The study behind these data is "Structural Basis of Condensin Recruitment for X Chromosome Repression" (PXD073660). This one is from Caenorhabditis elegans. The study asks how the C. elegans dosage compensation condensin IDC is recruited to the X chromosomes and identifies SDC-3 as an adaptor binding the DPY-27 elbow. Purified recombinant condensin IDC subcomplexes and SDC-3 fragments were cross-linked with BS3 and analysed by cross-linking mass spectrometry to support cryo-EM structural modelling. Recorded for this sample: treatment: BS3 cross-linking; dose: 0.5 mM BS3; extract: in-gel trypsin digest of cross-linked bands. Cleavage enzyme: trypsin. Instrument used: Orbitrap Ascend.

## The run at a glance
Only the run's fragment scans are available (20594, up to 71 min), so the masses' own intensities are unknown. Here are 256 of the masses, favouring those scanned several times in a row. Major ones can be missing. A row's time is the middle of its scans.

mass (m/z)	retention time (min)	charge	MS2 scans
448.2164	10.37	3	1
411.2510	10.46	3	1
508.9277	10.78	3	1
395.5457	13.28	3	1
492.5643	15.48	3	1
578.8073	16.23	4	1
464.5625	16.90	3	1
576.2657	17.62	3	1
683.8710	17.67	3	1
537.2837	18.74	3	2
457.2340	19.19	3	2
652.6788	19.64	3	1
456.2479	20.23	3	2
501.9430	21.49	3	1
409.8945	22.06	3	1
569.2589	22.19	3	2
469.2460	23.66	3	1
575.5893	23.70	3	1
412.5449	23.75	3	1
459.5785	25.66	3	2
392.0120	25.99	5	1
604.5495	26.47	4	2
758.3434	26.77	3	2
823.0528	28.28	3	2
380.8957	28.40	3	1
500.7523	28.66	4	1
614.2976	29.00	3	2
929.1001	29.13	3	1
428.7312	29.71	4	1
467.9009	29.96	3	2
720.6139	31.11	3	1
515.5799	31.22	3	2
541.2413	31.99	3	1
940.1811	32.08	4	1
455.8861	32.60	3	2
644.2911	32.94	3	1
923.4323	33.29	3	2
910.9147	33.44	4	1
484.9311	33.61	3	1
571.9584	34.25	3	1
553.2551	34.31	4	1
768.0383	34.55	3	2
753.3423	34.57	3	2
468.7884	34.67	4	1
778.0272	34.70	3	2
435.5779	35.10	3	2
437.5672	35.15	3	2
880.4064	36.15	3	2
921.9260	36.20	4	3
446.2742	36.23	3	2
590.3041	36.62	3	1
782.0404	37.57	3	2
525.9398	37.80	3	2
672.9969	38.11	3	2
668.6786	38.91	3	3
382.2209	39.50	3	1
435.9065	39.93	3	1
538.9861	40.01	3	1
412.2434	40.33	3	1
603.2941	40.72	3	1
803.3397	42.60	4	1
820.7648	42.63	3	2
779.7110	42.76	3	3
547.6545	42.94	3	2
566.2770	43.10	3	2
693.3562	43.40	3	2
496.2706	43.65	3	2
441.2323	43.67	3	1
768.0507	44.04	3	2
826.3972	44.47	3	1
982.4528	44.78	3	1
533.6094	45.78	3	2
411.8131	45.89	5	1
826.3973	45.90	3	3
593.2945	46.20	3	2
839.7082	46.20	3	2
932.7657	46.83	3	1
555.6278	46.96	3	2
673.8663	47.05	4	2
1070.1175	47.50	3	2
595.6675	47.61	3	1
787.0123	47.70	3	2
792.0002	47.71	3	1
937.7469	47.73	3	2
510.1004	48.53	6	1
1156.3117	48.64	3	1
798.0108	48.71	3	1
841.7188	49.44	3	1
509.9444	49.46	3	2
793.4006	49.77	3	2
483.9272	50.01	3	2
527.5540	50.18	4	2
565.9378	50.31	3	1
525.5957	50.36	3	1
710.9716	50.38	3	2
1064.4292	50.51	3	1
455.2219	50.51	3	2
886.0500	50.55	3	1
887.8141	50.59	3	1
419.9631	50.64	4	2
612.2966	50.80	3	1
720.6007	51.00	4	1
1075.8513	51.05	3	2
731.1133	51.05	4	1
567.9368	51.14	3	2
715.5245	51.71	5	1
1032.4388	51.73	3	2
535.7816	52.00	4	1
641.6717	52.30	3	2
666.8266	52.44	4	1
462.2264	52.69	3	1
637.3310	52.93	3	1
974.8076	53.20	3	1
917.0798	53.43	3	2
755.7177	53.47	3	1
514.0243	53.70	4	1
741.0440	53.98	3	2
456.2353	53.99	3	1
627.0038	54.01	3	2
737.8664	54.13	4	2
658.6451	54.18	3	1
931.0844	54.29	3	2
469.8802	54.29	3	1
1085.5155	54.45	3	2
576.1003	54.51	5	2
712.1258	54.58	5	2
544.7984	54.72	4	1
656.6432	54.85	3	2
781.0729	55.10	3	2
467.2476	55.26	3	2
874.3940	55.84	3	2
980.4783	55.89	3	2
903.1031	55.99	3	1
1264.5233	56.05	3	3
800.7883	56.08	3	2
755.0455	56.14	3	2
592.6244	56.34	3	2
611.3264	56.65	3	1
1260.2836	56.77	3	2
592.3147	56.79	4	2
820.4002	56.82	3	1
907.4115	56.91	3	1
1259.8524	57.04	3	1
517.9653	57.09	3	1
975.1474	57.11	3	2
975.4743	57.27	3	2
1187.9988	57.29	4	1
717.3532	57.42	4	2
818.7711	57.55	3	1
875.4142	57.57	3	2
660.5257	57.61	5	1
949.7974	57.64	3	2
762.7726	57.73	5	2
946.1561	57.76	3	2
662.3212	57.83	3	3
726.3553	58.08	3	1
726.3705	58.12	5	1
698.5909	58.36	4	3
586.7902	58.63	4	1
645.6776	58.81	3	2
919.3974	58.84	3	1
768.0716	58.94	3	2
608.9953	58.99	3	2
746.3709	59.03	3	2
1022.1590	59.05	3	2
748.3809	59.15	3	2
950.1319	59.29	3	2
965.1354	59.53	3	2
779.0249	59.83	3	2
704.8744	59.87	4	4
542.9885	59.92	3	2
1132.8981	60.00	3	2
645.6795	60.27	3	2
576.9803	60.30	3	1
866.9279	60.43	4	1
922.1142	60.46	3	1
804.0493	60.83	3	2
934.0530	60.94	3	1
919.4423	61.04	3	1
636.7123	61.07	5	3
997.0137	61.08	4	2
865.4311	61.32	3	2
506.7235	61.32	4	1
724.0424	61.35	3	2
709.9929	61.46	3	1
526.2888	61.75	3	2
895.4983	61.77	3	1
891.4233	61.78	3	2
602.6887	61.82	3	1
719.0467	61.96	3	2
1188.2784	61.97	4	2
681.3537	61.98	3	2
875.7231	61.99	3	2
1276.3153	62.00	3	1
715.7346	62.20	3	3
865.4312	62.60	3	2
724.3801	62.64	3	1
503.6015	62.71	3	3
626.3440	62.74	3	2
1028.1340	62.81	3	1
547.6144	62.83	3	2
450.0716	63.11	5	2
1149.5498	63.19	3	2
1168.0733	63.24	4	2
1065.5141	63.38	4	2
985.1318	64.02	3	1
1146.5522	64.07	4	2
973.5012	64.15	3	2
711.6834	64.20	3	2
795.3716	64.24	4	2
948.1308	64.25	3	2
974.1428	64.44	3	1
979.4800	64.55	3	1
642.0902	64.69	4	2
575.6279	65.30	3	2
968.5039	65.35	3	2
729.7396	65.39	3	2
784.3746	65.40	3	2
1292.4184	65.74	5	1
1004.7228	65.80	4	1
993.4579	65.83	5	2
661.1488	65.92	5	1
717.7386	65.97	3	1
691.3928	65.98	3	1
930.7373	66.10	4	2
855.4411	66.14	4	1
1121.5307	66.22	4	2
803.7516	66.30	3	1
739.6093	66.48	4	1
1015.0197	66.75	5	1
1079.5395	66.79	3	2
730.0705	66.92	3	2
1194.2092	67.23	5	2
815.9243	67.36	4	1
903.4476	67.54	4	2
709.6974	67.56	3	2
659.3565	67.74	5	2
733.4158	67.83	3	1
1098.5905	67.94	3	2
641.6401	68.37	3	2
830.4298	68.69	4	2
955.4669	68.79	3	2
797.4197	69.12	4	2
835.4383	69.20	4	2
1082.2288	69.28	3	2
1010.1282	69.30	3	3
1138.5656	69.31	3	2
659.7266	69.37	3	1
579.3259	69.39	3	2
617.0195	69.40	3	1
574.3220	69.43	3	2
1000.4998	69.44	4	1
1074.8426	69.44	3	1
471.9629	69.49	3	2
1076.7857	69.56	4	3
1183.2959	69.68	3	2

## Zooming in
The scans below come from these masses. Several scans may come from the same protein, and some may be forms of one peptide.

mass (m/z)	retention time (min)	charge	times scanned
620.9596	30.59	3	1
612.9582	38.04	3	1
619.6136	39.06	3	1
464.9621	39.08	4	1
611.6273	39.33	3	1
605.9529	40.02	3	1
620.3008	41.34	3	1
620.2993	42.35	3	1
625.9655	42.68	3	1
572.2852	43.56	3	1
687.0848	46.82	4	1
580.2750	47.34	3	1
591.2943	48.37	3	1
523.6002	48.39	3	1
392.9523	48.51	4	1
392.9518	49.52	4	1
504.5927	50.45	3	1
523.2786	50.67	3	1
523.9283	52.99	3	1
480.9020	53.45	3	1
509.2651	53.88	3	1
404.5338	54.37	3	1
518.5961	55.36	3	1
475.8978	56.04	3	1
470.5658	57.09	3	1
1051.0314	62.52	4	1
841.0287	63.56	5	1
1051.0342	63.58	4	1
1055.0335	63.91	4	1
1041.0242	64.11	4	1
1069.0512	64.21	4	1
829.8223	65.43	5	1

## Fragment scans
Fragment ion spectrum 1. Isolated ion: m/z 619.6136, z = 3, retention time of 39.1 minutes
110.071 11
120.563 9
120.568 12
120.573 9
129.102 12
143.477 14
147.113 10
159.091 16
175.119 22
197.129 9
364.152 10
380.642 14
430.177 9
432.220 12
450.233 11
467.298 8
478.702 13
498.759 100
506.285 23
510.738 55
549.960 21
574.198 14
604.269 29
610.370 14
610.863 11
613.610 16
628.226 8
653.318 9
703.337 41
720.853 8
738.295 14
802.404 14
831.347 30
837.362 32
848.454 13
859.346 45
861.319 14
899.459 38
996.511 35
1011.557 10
Match: not identified

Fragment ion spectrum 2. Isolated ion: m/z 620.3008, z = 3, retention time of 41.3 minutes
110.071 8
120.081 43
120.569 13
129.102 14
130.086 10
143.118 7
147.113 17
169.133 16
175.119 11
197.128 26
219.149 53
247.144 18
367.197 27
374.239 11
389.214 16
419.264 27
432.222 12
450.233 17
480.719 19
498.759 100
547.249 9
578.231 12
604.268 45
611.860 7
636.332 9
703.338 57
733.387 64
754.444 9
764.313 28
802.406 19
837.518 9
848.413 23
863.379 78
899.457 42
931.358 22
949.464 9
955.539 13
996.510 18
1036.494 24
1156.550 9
Match: (+26)-NDNAHWVPPVVGDQER 80%
Source protein: Condensin complex subunit dpy-26 (dpy-26, G5EGE9), if the peptide is right
Fragment assignments:
110.071: imm(H)
169.133: internal-VP-CO
175.119: y1
197.128: internal-VP
432.222: y3
450.233: y8^2+
480.719: b8^2+
498.759: y9^2+
547.249: y4
578.231: b5
604.268: y5
703.338: y6
764.313: b6
802.406: y7
863.379: b7
899.457: y8
996.510: y9
1156.550: b10

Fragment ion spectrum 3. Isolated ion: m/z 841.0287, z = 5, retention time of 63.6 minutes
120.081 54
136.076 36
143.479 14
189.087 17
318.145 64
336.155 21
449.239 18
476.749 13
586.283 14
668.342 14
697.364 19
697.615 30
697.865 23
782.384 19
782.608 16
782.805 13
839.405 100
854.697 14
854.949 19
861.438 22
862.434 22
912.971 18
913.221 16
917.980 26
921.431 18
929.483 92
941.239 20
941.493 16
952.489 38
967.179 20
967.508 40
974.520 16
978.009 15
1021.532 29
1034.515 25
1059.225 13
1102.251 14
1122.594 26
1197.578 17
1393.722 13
Match: no reliable match

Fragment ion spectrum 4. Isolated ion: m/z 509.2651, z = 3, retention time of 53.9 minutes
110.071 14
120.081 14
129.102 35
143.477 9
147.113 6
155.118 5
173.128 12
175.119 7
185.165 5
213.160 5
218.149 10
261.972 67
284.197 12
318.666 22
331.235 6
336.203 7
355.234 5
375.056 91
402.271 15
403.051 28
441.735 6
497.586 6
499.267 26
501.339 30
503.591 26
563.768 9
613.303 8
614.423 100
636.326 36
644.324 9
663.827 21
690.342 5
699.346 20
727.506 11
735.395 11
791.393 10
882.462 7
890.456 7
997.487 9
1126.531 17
Match: KATVEDFVHYFR(me) 55%
Source protein: Condensin complex subunit dpy-26 (dpy-26, G5EGE9), if the peptide is right
Fragment assignments:
110.071: imm(H)
120.081: imm(F)
318.666: y4^2+
336.203: y2
441.735: y6^2+
499.267: y3
503.591: p-NH3^3+
563.768: y8^2+
613.303: y9^2+
636.326: y4
644.324: b6
663.827: y10^2+
690.342: y11-H2O^2+
699.346: y11^2+
735.395: y5
791.393: b7
882.462: y6
890.456: b8
997.487: y7
1126.531: y8

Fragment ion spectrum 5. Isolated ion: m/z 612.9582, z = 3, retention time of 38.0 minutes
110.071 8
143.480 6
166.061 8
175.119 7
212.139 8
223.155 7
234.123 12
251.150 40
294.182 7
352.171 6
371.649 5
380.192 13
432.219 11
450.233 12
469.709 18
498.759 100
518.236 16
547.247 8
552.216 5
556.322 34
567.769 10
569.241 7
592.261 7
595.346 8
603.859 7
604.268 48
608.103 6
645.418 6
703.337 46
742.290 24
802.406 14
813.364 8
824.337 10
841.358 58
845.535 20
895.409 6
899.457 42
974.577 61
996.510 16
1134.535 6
Match: NDNAHW(kyn)VPPVVGDQER 90%
Source protein: Condensin complex subunit dpy-26 (dpy-26, G5EGE9)
Fragment assignments:
110.071: imm(H)
175.119: y1
294.182: internal-VPP
352.171: y6^2+
371.649: b6^2+
432.219: y3
450.233: y8^2+
469.709: b8^2+
498.759: y9^2+
518.236: b9^2+
547.247: y4
552.216: b5
567.769: b10^2+
604.268: y5
703.337: y6
742.290: b6
802.406: y7
813.364: a7
824.337: b7-NH3
841.358: b7
899.457: y8
996.510: y9
1134.535: b10

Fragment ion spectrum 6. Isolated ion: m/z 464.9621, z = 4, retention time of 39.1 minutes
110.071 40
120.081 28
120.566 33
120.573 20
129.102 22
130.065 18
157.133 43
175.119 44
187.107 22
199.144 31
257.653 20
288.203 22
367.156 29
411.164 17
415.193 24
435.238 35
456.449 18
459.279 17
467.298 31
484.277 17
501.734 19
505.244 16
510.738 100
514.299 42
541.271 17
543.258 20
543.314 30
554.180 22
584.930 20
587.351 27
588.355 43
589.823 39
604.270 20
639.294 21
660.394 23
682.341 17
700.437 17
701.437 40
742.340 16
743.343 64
Match: NDNAHWVPPVVGDQER + an aluminium ion in place of three protons (+23.958 Da) (site open) 35%
Source protein: Condensin complex subunit dpy-26 (dpy-26, G5EGE9), if the peptide is right
Fragment assignments:
110.071: imm(H)
175.119: y1
415.193: y3-NH3
501.734: y9-H2O^2+
505.244: y13^3+
510.738: y9^2+
543.258: y14^3+
554.180: y4-NH3

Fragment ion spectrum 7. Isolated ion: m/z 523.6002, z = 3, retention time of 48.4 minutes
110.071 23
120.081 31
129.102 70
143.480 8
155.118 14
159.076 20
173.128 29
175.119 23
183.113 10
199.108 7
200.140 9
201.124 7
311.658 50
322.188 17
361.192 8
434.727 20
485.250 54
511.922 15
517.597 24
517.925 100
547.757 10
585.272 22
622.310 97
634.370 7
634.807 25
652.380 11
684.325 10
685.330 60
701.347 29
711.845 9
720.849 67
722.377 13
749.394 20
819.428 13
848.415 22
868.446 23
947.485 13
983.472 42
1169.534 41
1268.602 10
Match: KATVE(cam)DFVHYFR 85%
Source protein: Condensin complex subunit dpy-26 (dpy-26, G5EGE9)
Fragment assignments:
110.071: imm(H)
120.081: imm(F)
173.128: internal-TV-CO
175.119: y1
183.113: b2-NH3
200.140: b2
201.124: internal-TV
311.658: y4^2+
322.188: y2
361.192: y5^2+
434.727: y6^2+
485.250: y3
517.597: p-H2O^3+
517.925: p-NH3^3+
585.272: y8^2+
622.310: y4
634.807: y9^2+
684.325: b6-NH3
685.330: y10^2+
701.347: b6
711.845: y11-H2O^2+
720.849: y11^2+
848.415: b7
868.446: y6
947.485: b8
983.472: y7
1169.534: y8
1268.602: y9

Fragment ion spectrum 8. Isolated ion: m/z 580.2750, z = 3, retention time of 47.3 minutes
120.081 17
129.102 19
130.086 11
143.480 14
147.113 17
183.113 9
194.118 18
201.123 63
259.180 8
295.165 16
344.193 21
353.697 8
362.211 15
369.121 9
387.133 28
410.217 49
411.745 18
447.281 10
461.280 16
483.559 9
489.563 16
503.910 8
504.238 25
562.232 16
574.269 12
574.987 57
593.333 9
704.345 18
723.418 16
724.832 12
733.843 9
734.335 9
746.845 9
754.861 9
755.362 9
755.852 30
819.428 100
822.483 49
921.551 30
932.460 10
Match: DIPDDEIEREITAAK and an aluminium ion in place of three protons (+23.958 Da), position not fixed by the fragments 40%
Source protein: Condensin complex subunit dpy-26 (dpy-26, G5EGE9), if the peptide is right
Fragment assignments:
129.102: y1-H2O
130.086: y1-NH3
147.113: y1
201.123: a2
504.238: y13^3+
574.269: p-H2O^3+
746.845: y13-H2O^2+
755.852: y13^2+

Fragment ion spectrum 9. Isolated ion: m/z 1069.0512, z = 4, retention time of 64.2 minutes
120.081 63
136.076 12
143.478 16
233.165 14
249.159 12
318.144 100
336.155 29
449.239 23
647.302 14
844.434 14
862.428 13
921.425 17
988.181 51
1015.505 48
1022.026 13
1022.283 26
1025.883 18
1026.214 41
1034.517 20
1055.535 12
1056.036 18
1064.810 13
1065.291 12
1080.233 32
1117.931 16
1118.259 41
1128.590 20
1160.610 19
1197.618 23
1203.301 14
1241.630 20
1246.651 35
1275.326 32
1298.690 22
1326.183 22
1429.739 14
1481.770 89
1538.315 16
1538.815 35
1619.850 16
Match: STFLSEQQLYLPTLGIENKPHVAFEMGLLGNSGMFFKK picked at isotope +1 90%
Source protein: Condensin complex subunit dpy-26 (dpy-26, G5EGE9)
Fragment assignments:
120.081: imm(F)
136.076: imm(Y)
318.144: b3-H2O
336.155: b3
449.239: b4
647.302: b6-H2O
844.434: y7
921.425: b8
988.181: y27^3+
1015.505: y9
1025.883: y28^3+
1026.214: y28^3+ M+1
1034.517: b9
1055.535: y19^2+
1056.036: y19^2+ M+1
1080.233: y29^3+
1117.931: y30^3+
1118.259: y30^3+ M+1
1128.590: y10
1160.610: y31^3+
1203.301: y32^3+
1275.326: y34^3+
1298.690: y12
1326.183: y24^2+
1429.739: y13
1481.770: y27^2+
1538.315: y28^2+
1538.815: y28^2+ M+1
1619.850: y29^2+

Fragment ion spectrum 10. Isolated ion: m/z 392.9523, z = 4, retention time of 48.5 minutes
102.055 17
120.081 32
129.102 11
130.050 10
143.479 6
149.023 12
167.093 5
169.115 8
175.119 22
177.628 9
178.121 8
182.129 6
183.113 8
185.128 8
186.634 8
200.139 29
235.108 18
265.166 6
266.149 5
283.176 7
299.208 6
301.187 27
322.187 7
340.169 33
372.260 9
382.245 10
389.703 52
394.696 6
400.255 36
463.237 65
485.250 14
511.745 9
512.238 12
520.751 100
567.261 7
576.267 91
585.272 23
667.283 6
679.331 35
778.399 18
Same neutral mass as scan 7, in a different charge state and at about the same time. A modification may sit on another residue here, which would move the fragments between the two sites. The peaks in common include that scan's b2, y1, y2, y3 and y8^2+.
Match: KATVEDFVH(cam)YFR 90%
Source protein: Condensin complex subunit dpy-26 (dpy-26, G5EGE9)
Fragment assignments:
102.055: imm(E)
120.081: imm(F)
175.119: y1
182.129: b2-H2O
183.113: b2-NH3
200.139: b2
283.176: b3-H2O
301.187: b3
322.187: y2
340.169: y4^2+
372.260: a4
382.245: b4-H2O
389.703: y5^2+
400.255: b4
463.237: y6^2+
485.250: y3
511.745: y7-H2O^2+
512.238: y7-NH3^2+
520.751: y7^2+
576.267: y8-H2O^2+
585.272: y8^2+
679.331: y4
778.399: y5

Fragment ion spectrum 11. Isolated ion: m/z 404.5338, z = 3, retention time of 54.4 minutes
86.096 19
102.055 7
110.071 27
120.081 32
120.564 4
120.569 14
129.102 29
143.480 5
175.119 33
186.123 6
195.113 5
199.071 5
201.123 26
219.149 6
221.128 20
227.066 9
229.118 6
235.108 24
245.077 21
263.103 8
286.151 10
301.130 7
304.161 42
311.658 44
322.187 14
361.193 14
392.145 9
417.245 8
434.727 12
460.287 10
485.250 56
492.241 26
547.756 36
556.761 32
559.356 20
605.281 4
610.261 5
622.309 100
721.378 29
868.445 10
Compared with scan 7, the neutral mass is about 357.20 Da lighter. The peaks in common include scan 7's y1, y2, y3, y4, y4^2+, y5^2+, y6 and y6^2+.
Match: VEDFVHYFR 99%
Source protein: Condensin complex subunit dpy-26 (dpy-26, G5EGE9)
Fragment assignments:
102.055: imm(E)
110.071: imm(H)
120.081: imm(F)
175.119: y1
201.123: a2
227.066: internal-ED-H2O
229.118: b2
235.108: internal-DF-CO
245.077: internal-ED
263.103: internal-DF
301.130: internal-HY
311.658: y4^2+
322.187: y2
361.193: y5^2+
392.145: internal-EDF
434.727: y6^2+
485.250: y3
492.241: y7^2+
547.756: y8-H2O^2+
556.761: y8^2+
605.281: y4-NH3
622.309: y4
721.378: y5
868.445: y6

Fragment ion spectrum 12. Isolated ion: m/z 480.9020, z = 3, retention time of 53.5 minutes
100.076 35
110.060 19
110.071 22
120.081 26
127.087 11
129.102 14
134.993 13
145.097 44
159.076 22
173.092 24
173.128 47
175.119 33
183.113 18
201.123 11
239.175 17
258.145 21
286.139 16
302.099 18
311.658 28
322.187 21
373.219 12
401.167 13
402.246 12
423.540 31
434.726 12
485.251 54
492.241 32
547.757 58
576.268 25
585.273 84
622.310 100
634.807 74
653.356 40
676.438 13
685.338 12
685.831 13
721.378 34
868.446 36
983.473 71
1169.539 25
Against scan 7, the neutral mass is about 128.09 Da lighter. The peaks in common include that scan's y4, y4^2+, y6, y6^2+, y7, y8, y8^2+ and y9^2+.
Match: ATVE(cam)DFVHYFR 90%
Source protein: Condensin complex subunit dpy-26 (dpy-26, G5EGE9)
Fragment assignments:
110.071: imm(H)
120.081: imm(F)
145.097: a2
173.092: b2
173.128: internal-TV-CO
175.119: y1
183.113: internal-TV-H2O
201.123: internal-TV
258.145: internal-VE(cam)-CO
286.139: internal-VE(cam)
302.099: internal-E(cam)D
311.658: y4^2+
322.187: y2
401.167: internal-VE(cam)D
423.540: y9^3+
434.726: y6^2+
485.251: y3
492.241: y7^2+
576.268: y8-H2O^2+
585.273: y8^2+
622.310: y4
634.807: y9^2+
721.378: y5
868.446: y6
983.473: y7
1169.539: y8

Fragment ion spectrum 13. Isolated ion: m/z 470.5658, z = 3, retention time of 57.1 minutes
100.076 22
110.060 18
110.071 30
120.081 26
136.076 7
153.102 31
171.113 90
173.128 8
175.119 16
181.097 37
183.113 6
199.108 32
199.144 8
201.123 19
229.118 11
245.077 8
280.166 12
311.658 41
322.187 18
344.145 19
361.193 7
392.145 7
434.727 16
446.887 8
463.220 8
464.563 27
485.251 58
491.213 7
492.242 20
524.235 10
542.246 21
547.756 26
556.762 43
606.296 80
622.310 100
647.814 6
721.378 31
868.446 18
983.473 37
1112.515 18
Compared with scan 12, this peptide measures about 31.01 Da lighter. The peaks in common include scan 12's y3, y4, y4^2+, y5, y6, y6^2+, y7 and y7^2+.
Match: (+26)-ATVEDFVHYFR 85%
Source protein: Condensin complex subunit dpy-26 (dpy-26, G5EGE9)
Fragment assignments:
110.071: imm(H)
120.081: imm(F)
136.076: imm(Y)
171.113: a2
173.128: internal-TV-CO
175.119: y1
181.097: b2-H2O
183.113: internal-TV-H2O
199.108: b2
201.123: internal-TV
229.118: internal-VE
245.077: internal-ED
280.166: b3-H2O
311.658: y4^2+
322.187: y2
344.145: internal-VED
361.193: y5^2+
392.145: internal-EDF
434.727: y6^2+
463.220: b8^2+
464.563: p-H2O^3+
485.251: y3
491.213: internal-VEDF
492.242: y7^2+
524.235: b5-H2O
542.246: b5
547.756: y8-H2O^2+
556.762: y8^2+
606.296: y9^2+
622.310: y4
647.814: y10-H2O^2+
721.378: y5
868.446: y6
983.473: y7
1112.515: y8

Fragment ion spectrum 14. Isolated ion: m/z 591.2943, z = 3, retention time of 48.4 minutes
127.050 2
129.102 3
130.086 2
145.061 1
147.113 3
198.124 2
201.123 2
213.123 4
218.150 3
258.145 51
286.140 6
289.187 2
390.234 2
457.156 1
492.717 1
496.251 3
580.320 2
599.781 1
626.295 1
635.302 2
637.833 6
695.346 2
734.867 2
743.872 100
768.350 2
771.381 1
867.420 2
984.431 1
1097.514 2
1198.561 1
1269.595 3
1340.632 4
Match: (cam)-DIPDDEIEREITAAK 45%; or D(cam)IPDDEIEREITAAK 25%
Localization is not certain.
Source protein: Condensin complex subunit dpy-26 (dpy-26, G5EGE9), if the peptide is right
Fragment assignments (first sequence):
129.102: y1-H2O
130.086: y1-NH3
145.061: a1
147.113: y1
201.123: y2-NH3
218.150: y2
258.145: a2
286.140: b2
289.187: y3
390.234: y4
457.156: internal-PDDE
496.251: y13^3+
580.320: y10^2+
637.833: y11^2+
695.346: y12^2+
734.867: y13-H2O^2+
743.872: y13^2+

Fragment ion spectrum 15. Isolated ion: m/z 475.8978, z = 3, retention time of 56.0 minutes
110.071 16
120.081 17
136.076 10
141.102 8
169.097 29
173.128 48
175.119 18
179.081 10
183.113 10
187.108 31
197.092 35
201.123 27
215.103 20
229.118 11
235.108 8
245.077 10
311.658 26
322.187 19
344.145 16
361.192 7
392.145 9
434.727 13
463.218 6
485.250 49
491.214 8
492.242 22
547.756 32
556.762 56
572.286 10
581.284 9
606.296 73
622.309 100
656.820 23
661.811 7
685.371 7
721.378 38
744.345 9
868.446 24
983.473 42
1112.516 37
Against scan 12, the neutral mass is about 15.01 Da lighter. The peaks in common include that scan's y3, y4, y4^2+, y5, y6, y6^2+, y7 and y7^2+.
Match: (ac)-ATVEDFVHYFR 85%
Source protein: Condensin complex subunit dpy-26 (dpy-26, G5EGE9)
Fragment assignments:
110.071: imm(H)
120.081: imm(F)
136.076: imm(Y)
173.128: internal-TV-CO
175.119: y1
183.113: internal-TV-H2O
187.108: a2
197.092: b2-H2O
201.123: internal-TV
215.103: b2
229.118: internal-VE
245.077: internal-ED
311.658: y4^2+
322.187: y2
344.145: internal-VED
361.192: y5^2+
392.145: internal-EDF
434.727: y6^2+
485.250: y3
491.214: internal-VEDF
492.242: y7^2+
547.756: y8-H2O^2+
556.762: y8^2+
606.296: y9^2+
622.309: y4
656.820: y10^2+
721.378: y5
868.446: y6
983.473: y7
1112.516: y8

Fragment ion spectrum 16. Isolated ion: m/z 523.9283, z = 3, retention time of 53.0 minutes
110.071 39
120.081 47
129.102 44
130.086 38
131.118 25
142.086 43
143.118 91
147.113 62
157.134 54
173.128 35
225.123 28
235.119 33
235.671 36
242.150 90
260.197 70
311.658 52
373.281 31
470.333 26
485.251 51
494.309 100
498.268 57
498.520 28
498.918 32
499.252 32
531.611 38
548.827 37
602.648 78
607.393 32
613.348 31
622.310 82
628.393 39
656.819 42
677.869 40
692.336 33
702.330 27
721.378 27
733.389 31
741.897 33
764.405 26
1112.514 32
Relative to scan 7, this peptide measures about 0.98 Da heavier. The peaks in common include scan 7's y3, y4 and y4^2+. Moved by the same mass: that scan's b6 to 702.330.
Match: K(cm)ATVEDFVHYFR 70%
Source protein: Condensin complex subunit dpy-26 (dpy-26, G5EGE9), if the peptide is right
Fragment assignments:
110.071: imm(H)
120.081: imm(F)
311.658: y4^2+
485.251: y3
622.310: y4
656.819: y10^2+
692.336: y11^2+
702.330: b6
721.378: y5
1112.514: y8

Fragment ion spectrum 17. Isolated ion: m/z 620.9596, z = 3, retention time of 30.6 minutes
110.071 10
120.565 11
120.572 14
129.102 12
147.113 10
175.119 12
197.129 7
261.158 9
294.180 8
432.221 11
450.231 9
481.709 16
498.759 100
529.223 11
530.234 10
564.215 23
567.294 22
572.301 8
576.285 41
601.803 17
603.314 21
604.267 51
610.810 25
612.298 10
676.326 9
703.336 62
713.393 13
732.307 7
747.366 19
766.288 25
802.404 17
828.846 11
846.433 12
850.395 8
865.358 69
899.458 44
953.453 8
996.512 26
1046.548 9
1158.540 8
Relative to scan 5, the neutral mass is about 24.00 Da heavier. Shared peaks include scan 5's y3, y5, y6, y7, y8, y8^2+, y9 and y9^2+. Moved by the same mass, divided by the ion's charge: scan 5's b6 to 766.288, b7 to 865.358, b8^2+ to 481.709, b9^2+ to 530.234, b10 to 1158.540.
Match: (fo)-NDNAHWVPPVVGDQER 75%
Source protein: Condensin complex subunit dpy-26 (dpy-26, G5EGE9), if the peptide is right
Fragment assignments:
110.071: imm(H)
175.119: y1
197.129: internal-VP
294.180: internal-VPP
432.221: y3
450.231: y8^2+
481.709: b8^2+
498.759: y9^2+
530.234: b9^2+
604.267: y5
703.336: y6
766.288: b6
802.404: y7
865.358: b7
899.458: y8
996.512: y9
1158.540: b10

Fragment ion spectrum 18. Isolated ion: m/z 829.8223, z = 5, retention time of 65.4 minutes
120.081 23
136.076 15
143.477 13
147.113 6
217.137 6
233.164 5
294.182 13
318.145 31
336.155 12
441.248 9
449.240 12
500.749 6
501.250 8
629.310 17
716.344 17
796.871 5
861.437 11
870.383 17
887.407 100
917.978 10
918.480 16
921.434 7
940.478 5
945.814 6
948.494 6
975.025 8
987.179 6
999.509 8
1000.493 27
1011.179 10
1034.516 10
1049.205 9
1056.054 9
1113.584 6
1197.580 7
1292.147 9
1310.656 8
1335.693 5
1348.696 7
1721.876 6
Match: STFLSEQQLYLPTLGIEN(deam)KPHVAFEMGLLGNSGMFFK 50%; or STFLSEQQLYLPTLGIENKPHVAFEMGLLGNSGMFFK picked at isotope +1 40%
The 1 Da shift has two readings: isotope or deamidation.
Source protein: Condensin complex subunit dpy-26 (dpy-26, G5EGE9)
Fragment assignments (first sequence):
120.081: imm(F)
136.076: imm(Y)
147.113: y1
294.182: y2
318.145: b3-H2O
336.155: b3
441.248: y3
449.240: b4
500.749: y9^2+
501.250: y9^2+ M+1
629.310: y5
716.344: y6
870.383: y8-NH3
887.407: y8
921.434: b8
945.814: y26^3+
1000.493: y9
1034.516: b9
1049.205: b28^3+
1113.584: y10
1197.580: b10
1310.656: b11

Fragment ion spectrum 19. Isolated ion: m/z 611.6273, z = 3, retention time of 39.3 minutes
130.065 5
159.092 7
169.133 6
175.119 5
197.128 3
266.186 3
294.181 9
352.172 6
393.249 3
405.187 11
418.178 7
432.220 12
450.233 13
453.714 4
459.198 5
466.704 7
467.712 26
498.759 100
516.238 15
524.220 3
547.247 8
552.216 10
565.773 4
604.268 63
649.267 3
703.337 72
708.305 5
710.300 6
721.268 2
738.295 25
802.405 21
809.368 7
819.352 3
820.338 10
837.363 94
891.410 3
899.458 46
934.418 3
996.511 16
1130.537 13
Relative to scan 5, this peptide measures about 3.99 Da lighter. The peaks in common include scan 5's y5, y6, y6^2+, y7, y8, y8^2+, y9 and y9^2+. Moved by the same mass, divided by the ion's charge: that scan's b6 to 738.295, b7 to 837.363, b8^2+ to 467.712, b9^2+ to 516.238, b10 to 1130.537.
Match: NDNAHWVPPVVGDQER 99%
Source protein: Condensin complex subunit dpy-26 (dpy-26, G5EGE9)
Fragment assignments:
159.092: imm(W)
169.133: internal-VP-CO
175.119: y1
197.128: internal-VP
294.181: internal-VPP
352.172: y6^2+
393.249: internal-VPPV
432.220: y3
450.233: y8^2+
459.198: b8-NH3^2+
467.712: b8^2+
498.759: y9^2+
516.238: b9^2+
524.220: a5
547.247: y4
552.216: b5
565.773: b10^2+
604.268: y5
703.337: y6
710.300: a6
721.268: b6-NH3
738.295: b6
802.405: y7
809.368: a7
819.352: b7-H2O
820.338: b7-NH3
837.363: b7
899.458: y8
934.418: b8
996.511: y9
1130.537: b10

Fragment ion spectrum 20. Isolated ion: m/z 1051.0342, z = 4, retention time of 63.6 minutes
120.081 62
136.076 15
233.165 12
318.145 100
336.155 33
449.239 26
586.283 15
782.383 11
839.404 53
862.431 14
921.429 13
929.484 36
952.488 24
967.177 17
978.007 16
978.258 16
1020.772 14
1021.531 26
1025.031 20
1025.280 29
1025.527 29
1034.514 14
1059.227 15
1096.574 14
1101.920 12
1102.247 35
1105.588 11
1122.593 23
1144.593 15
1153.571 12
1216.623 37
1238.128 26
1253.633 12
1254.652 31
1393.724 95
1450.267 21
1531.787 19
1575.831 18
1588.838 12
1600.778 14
Match: unassigned

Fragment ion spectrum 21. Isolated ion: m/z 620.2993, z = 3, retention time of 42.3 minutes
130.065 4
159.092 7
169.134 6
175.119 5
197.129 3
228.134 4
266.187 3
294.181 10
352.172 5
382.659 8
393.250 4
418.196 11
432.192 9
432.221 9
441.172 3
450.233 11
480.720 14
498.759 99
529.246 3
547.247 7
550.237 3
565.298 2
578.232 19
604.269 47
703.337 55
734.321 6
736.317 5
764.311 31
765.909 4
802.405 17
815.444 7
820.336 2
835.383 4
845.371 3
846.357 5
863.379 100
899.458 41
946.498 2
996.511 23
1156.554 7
Compared with scan 19, the neutral mass is about 26.02 Da heavier. Shared peaks include that scan's y5, y6, y6^2+, y7, y8, y8^2+, y9 and y9^2+. Shifted by that mass, divided by the ion's charge: that scan's b5 to 578.232, b6 to 764.311, b7 to 863.379, b8^2+ to 480.720, b9^2+ to 529.246.
Match: (+26)-NDNAHWVPPVVGDQER 80%
Source protein: Condensin complex subunit dpy-26 (dpy-26, G5EGE9), if the peptide is right
Fragment assignments:
159.092: imm(W)
169.134: internal-VP-CO
175.119: y1
197.129: internal-VP
294.181: internal-VPP
352.172: y6^2+
382.659: b6^2+
393.250: internal-VPPV
432.192: b7^2+
432.221: y3
441.172: b4
450.233: y8^2+
480.720: b8^2+
498.759: y9^2+
529.246: b9^2+
547.247: y4
550.237: a5
565.298: internal-PPVVGD
578.232: b5
604.269: y5
703.337: y6
736.317: a6
764.311: b6
802.405: y7
835.383: a7
845.371: b7-H2O
846.357: b7-NH3
863.379: b7
899.458: y8
996.511: y9
1156.554: b10

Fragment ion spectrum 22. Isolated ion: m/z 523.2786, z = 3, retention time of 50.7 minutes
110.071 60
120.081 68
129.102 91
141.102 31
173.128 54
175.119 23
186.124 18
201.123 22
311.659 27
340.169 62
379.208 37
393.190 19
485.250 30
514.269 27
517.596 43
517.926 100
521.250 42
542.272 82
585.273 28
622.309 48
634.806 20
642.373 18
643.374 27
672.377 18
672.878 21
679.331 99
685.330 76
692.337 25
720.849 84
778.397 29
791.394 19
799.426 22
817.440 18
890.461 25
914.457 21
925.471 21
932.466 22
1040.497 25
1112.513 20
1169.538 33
Match: (me2)-K(me2)ATVEDFVHYFR 30%
Source protein: Condensin complex subunit dpy-26 (dpy-26, G5EGE9), if the peptide is right
Fragment assignments:
110.071: imm(H)
120.081: imm(F)
175.119: y1
311.659: y4^2+
485.250: y3
622.309: y4
692.337: y11^2+
1112.513: y8

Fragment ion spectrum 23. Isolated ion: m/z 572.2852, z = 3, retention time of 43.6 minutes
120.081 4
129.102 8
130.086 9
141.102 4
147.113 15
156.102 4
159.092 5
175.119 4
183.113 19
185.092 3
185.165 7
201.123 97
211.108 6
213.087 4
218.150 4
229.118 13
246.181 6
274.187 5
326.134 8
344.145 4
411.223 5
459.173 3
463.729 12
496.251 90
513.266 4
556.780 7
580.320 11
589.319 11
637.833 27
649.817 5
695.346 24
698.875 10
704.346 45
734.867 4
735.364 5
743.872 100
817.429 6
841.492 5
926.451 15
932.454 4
Match: DIPDDEIEREITAAK 90%
Source protein: Condensin complex subunit dpy-26 (dpy-26, G5EGE9)
Fragment assignments:
129.102: y1-H2O
130.086: y1-NH3
147.113: y1
185.092: internal-PD-CO
201.123: a2
211.108: b2-H2O
213.087: internal-PD
218.150: y2
229.118: b2
496.251: y13^3+
580.320: y10^2+
637.833: y11^2+
695.346: y12^2+
734.867: y13-H2O^2+
735.364: y13-NH3^2+
743.872: y13^2+

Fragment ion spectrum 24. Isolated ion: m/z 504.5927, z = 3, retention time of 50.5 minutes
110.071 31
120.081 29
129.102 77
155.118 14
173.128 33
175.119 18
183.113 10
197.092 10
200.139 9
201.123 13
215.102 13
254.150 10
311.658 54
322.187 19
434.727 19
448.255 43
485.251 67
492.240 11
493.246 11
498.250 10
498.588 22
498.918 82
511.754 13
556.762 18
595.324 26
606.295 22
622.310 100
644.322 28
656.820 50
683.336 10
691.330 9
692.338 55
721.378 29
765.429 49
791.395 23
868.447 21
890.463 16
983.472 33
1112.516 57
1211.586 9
Against scan 7, this peptide measures about 57.02 Da lighter. Recurring here: that scan's y1, y2, y3, y4, y4^2+, y6, y6^2+ and y7. Shifted by that mass, divided by the ion's charge: that scan's b6 to 644.322, b7 to 791.395, b8 to 890.463, y8 to 1112.516, y8^2+ to 556.762.
Match: KATVEDFVHYFR 99%
Source protein: Condensin complex subunit dpy-26 (dpy-26, G5EGE9)
Fragment assignments:
110.071: imm(H)
120.081: imm(F)
173.128: internal-TV-CO
175.119: y1
183.113: b2-NH3
200.139: b2
201.123: internal-TV
311.658: y4^2+
322.187: y2
434.727: y6^2+
485.251: y3
492.240: y7^2+
498.588: p-H2O^3+
498.918: p-NH3^3+
556.762: y8^2+
606.295: y9^2+
622.310: y4
644.322: b6
656.820: y10^2+
683.336: y11-H2O^2+
692.338: y11^2+
721.378: y5
791.395: b7
868.447: y6
890.463: b8
983.472: y7
1112.516: y8
1211.586: y9

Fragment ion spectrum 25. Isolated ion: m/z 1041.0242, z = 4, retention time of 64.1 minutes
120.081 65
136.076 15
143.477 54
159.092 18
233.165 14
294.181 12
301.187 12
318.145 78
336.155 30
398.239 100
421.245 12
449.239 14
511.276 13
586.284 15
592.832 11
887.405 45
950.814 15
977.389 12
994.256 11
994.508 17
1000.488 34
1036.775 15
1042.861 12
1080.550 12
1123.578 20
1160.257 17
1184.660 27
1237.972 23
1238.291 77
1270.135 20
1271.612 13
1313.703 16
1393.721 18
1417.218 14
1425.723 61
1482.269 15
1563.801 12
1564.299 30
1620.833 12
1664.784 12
Match: STFLSEQQLYLPTLGIENKPHVAFEM(ox)GLLGNSGMFFK picked at isotope +1 35%; or STFLSEQ(deam)QLYLPTLGIENKPHVAFEM(ox)GLLGNSGMFFK 25%; or STFLSEQQ(deam)LYLPTLGIENKPHVAFEM(ox)GLLGNSGMFFK 25%
Source protein: Condensin complex subunit dpy-26 (dpy-26, G5EGE9)
Fragment assignments (first sequence):
120.081: imm(F)
136.076: imm(Y)
294.181: y2
318.145: b3-H2O
336.155: b3
398.239: internal-LLGN
421.245: a4
449.239: b4
887.405: y8
950.814: y26^3+
1000.488: y9
1042.861: y28^3+
1080.550: y29^3+
1237.972: y33^3+
1270.135: y23^2+
1393.721: y26-CH4SO^2+
1417.218: y26-NH3^2+
1425.723: y26^2+
1482.269: y27^2+
1563.801: y28^2+
1564.299: y28^2+ M+1
1664.784: y15

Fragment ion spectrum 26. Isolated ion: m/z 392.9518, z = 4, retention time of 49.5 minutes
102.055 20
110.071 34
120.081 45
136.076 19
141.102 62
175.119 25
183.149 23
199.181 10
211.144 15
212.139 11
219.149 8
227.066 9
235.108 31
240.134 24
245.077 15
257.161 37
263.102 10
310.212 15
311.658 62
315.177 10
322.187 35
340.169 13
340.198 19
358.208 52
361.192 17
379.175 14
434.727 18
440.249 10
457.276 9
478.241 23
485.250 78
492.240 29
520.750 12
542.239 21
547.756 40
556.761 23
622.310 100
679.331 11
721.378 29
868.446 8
Same neutral mass as scan 7, in a different charge state. A modification may sit on another residue here, which would move the fragments between the two sites. Shared peaks include scan 7's y1, y2, y3, y4, y4^2+, y5^2+, y6 and y6^2+.
Match: (cam)-KATVEDFVHYFR 50%; or K(cam)ATVEDFVHYFR 25%
Localization is not certain.
Source protein: Condensin complex subunit dpy-26 (dpy-26, G5EGE9), if the peptide is right
Fragment assignments (first sequence):
102.055: imm(E)
110.071: imm(H)
120.081: b2-H2O^2+
136.076: imm(Y)
175.119: y1
227.066: internal-ED-H2O
235.108: internal-DF-CO
240.134: b2-NH3
245.077: internal-ED
257.161: b2
263.102: internal-DF
311.658: y4^2+
322.187: y2
340.198: b3-H2O
358.208: b3
361.192: y5^2+
434.727: y6^2+
440.249: b4-NH3
457.276: b4
485.250: y3
492.240: y7^2+
547.756: y8-H2O^2+
556.761: y8^2+
622.310: y4
721.378: y5
868.446: y6

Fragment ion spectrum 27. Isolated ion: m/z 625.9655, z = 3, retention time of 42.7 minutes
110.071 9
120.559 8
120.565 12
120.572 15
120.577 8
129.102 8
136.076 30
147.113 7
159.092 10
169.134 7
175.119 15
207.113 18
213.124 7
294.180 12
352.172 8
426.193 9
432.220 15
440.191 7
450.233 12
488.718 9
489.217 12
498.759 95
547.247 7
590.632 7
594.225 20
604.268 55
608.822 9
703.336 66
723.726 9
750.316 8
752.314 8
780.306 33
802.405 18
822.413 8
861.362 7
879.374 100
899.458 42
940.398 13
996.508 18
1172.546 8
Compared with scan 19, the neutral mass is about 43.01 Da heavier. Recurring here: scan 19's y5, y6, y6^2+, y7, y8, y8^2+, y9 and y9^2+. Shifted by that mass, divided by the ion's charge: scan 19's b8^2+ to 489.217.
Match: (carb)-NDNAHWVPPVVGDQER 85%
Source protein: Condensin complex subunit dpy-26 (dpy-26, G5EGE9)
Fragment assignments:
110.071: imm(H)
159.092: imm(W)
175.119: y1
294.180: internal-VPP
352.172: y6^2+
432.220: y3
450.233: y8^2+
489.217: b8^2+
498.759: y9^2+
547.247: y4
604.268: y5
703.336: y6
802.405: y7
899.458: y8
996.508: y9

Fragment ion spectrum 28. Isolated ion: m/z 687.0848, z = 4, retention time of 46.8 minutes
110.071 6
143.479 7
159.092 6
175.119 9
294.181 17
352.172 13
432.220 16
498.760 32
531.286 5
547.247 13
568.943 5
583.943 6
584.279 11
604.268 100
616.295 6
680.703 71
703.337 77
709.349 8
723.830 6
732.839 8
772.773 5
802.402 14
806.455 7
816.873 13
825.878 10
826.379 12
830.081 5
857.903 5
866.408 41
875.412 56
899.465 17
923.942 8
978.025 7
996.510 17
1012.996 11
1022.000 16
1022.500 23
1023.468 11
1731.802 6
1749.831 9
Match: EEIQNIGKNDN(deam)AHWVPPVVGDQER 35%; or EEIQNIGKN(deam)DNAHWVPPVVGDQER 35%; or EEIQN(deam)IGKNDNAHWVPPVVGDQER 5%
Localization is not certain.
Source protein: Condensin complex subunit dpy-26 (dpy-26, G5EGE9), if the peptide is right
Fragment assignments (first sequence):
110.071: imm(H)
159.092: imm(W)
175.119: y1
294.181: internal-VPP
352.172: y6^2+
432.220: y3
498.760: y9^2+
547.247: y4
583.943: b15^3+
584.279: b15^3+ M+1
604.268: y5
616.295: b16^3+
703.337: y6
709.349: b6-H2O
723.830: b13-H2O^2+
732.839: b13^2+
802.402: y7
816.873: b14-H2O^2+
825.878: b14^2+
826.379: b14^2+ M+1
866.408: b15-H2O^2+
875.412: b15^2+
899.465: y8
923.942: b16^2+
996.510: y9
1012.996: b18-H2O^2+
1022.000: b18^2+
1022.500: b18^2+ M+1
1731.802: b15-H2O
1749.831: b15

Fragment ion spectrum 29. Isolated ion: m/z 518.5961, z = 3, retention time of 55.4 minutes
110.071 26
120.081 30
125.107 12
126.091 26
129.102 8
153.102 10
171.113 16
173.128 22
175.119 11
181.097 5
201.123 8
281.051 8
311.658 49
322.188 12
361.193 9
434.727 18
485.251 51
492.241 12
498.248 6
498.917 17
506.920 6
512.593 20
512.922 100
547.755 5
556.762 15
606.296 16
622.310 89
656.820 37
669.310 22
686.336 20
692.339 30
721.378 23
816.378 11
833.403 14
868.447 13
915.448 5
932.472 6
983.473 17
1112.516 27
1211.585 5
Against scan 7, this peptide measures about 15.01 Da lighter. Shared peaks include that scan's y2, y3, y4, y4^2+, y5^2+, y6, y6^2+ and y7. Shifted by that mass: that scan's b6 to 686.336, b7 to 833.403, b8 to 932.472.
Match: (ac)-KATVEDFVHYFR 90%
Source protein: Condensin complex subunit dpy-26 (dpy-26, G5EGE9)
Fragment assignments:
110.071: imm(H)
120.081: imm(F)
171.113: b1
173.128: internal-TV-CO
175.119: y1
201.123: internal-TV
311.658: y4^2+
322.188: y2
361.193: y5^2+
434.727: y6^2+
485.251: y3
492.241: y7^2+
512.593: p-H2O^3+
512.922: p-NH3^3+
547.755: y8-H2O^2+
556.762: y8^2+
606.296: y9^2+
622.310: y4
656.820: y10^2+
669.310: b6-NH3
686.336: b6
692.339: y11^2+
721.378: y5
816.378: b7-NH3
833.403: b7
868.447: y6
915.448: b8-NH3
932.472: b8
983.473: y7
1112.516: y8
1211.585: y9

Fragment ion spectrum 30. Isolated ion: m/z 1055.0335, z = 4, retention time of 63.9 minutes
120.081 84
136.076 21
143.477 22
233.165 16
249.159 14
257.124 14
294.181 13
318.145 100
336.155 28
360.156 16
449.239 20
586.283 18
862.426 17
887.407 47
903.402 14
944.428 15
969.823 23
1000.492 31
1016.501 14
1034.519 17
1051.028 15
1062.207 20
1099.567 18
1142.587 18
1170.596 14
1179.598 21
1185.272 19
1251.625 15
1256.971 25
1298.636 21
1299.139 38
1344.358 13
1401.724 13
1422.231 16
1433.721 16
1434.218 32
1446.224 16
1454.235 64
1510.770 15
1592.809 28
Match: STFLSEQQLYLPTLGIENKPH(cam)VAFEM(ox)GLLGNSGMFFK 15%; or STFLSEQQLYLPTLGIENK(cam)PHVAFEM(ox)GLLGNSGMFFK 15%; or STFLSEQQLYLPTLGIENKPHVAFE(cam)M(ox)GLLGNSGMFFK 5%; or STFLSEQQLYLPTLGIE(cam)NKPHVAFEM(ox)GLLGNSGMFFK 5%
Localization is not certain.
Source protein: Condensin complex subunit dpy-26 (dpy-26, G5EGE9), if the peptide is right
Fragment assignments (first sequence):
120.081: imm(F)
136.076: imm(Y)
257.124: internal-QQ
294.181: y2
318.145: b3-H2O
336.155: b3
449.239: b4
887.407: y8
969.823: y26^3+
1000.492: y9
1016.501: b26^3+
1034.519: b9
1099.567: y29^3+
1170.596: y11
1256.971: y33^3+
1298.636: y23^2+
1299.139: y23^2+ M+1
1422.231: y26-CH4SO^2+
1454.235: y26^2+
1510.770: y27^2+

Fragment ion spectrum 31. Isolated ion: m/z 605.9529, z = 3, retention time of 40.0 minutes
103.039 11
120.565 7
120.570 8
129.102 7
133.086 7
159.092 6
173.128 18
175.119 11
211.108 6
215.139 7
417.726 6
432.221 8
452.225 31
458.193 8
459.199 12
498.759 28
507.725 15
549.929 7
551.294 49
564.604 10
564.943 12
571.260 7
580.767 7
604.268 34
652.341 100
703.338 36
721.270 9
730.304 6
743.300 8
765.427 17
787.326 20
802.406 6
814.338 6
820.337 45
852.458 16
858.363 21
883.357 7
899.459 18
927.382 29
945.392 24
Match: N(-nh3)DNAHWVPPVVGDQER 35%; or NDN(-nh3)AHWVPPVVGDQER 35%
Localization is not certain.
Source protein: Condensin complex subunit dpy-26 (dpy-26, G5EGE9), if the peptide is right
Fragment assignments (first sequence):
159.092: imm(W)
175.119: y1
432.221: y3
459.199: b8^2+
498.759: y9^2+
507.725: b9^2+
604.268: y5
703.338: y6
721.270: b6
802.406: y7
820.337: b7
899.459: y8

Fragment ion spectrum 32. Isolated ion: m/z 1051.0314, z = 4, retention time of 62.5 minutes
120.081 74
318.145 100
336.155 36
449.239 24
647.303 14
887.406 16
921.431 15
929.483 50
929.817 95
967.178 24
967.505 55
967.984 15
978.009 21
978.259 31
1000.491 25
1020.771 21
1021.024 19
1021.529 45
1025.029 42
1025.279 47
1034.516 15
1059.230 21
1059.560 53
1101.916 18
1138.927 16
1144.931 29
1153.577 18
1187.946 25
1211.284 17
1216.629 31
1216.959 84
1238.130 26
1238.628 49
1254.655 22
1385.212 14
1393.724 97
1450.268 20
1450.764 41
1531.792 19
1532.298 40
Match: STFLSEQQLYLPTLGIENKPH(cam)VAFEMGLLGNSGMFFK 15%; or STFLSEQQLYLPTLGIENK(cam)PHVAFEMGLLGNSGMFFK 10%; or STFLSEQQLYLPTLGIENKPHVAFE(cam)MGLLGNSGMFFK 5%; or STFLSEQQLYLPTLGIE(cam)NKPHVAFEMGLLGNSGMFFK 5%
Localization is not certain.
Source protein: Condensin complex subunit dpy-26 (dpy-26, G5EGE9), if the peptide is right
Fragment assignments (first sequence):
120.081: imm(F)
318.145: b3-H2O
336.155: b3
449.239: b4
647.303: b6-H2O
887.406: y8
921.431: b8
967.505: b25^3+
1000.491: y9
1034.516: b9
1153.577: y11-NH3

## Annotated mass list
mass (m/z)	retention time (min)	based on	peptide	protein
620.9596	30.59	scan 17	(fo)-NDNAHWVPPVVGDQER (uncertain)	dpy-26, if the peptide is right
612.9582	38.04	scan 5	NDNAHW(kyn)VPPVVGDQER	dpy-26
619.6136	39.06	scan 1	unassigned	-
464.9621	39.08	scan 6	NDNAHWVPPVVGDQER and an aluminium ion in place of three protons (+23.958 Da), position not fixed by the fragments (only a guess)	dpy-26, if the peptide is right
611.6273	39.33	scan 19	NDNAHWVPPVVGDQER	dpy-26
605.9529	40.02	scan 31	N(-nh3)DNAHWVPPVVGDQER (only a guess)	dpy-26, if the peptide is right
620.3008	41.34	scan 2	(+26)-NDNAHWVPPVVGDQER (uncertain)	dpy-26, if the peptide is right
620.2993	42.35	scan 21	(+26)-NDNAHWVPPVVGDQER (uncertain)	dpy-26, if the peptide is right
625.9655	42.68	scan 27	(carb)-NDNAHWVPPVVGDQER	dpy-26
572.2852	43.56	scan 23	DIPDDEIEREITAAK	dpy-26
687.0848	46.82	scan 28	EEIQNIGKNDN(deam)AHWVPPVVGDQER (only a guess)	dpy-26, if the peptide is right
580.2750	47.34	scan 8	DIPDDEIEREITAAK plus an aluminium ion in place of three protons (+23.958 Da), site not determined (only a guess)	dpy-26, if the peptide is right
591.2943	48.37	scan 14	(cam)-DIPDDEIEREITAAK (only a guess)	dpy-26, if the peptide is right
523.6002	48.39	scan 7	KATVE(cam)DFVHYFR	dpy-26
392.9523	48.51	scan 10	KATVEDFVH(cam)YFR	dpy-26
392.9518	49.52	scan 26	(cam)-KATVEDFVHYFR (uncertain)	dpy-26, if the peptide is right
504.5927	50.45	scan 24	KATVEDFVHYFR	dpy-26
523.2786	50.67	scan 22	(me2)-K(me2)ATVEDFVHYFR (only a guess)	dpy-26, if the peptide is right
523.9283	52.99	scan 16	K(cm)ATVEDFVHYFR (uncertain)	dpy-26, if the peptide is right
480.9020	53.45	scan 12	ATVE(cam)DFVHYFR	dpy-26
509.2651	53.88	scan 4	KATVEDFVHYFR(me) (uncertain)	dpy-26, if the peptide is right
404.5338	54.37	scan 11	VEDFVHYFR	dpy-26
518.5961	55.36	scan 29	(ac)-KATVEDFVHYFR	dpy-26
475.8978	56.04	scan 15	(ac)-ATVEDFVHYFR	dpy-26
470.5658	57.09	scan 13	(+26)-ATVEDFVHYFR	dpy-26
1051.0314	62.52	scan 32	STFLSEQQLYLPTLGIENKPH(cam)VAFEMGLLGNSGMFFK (only a guess)	dpy-26, if the peptide is right
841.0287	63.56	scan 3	unassigned	-
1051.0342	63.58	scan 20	unassigned	-
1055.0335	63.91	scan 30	STFLSEQQLYLPTLGIENKPH(cam)VAFEM(ox)GLLGNSGMFFK (only a guess)	dpy-26, if the peptide is right
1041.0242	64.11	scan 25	STFLSEQQLYLPTLGIENKPHVAFEM(ox)GLLGNSGMFFK picked at isotope +1 (modification uncertain)	dpy-26
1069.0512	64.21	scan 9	STFLSEQQLYLPTLGIENKPHVAFEMGLLGNSGMFFKK picked at isotope +1	dpy-26
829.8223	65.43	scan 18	STFLSEQQLYLPTLGIEN(deam)KPHVAFEMGLLGNSGMFFK (uncertain)	dpy-26

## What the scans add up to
- Scans 5, 7, 9, 10, 11, 12, 13, 15, 18, 19, 23, 24, 25, 27 and 29: 7 peptides of Condensin complex subunit dpy-26 (dpy-26, G5EGE9). These scans cover residues 750-765, 784-810 and 819-856 of its 1263 residues. Scans 2, 4, 6, 8, 14, 16, 17, 21, 22, 26, 28, 30, 31 and 32 may belong here too.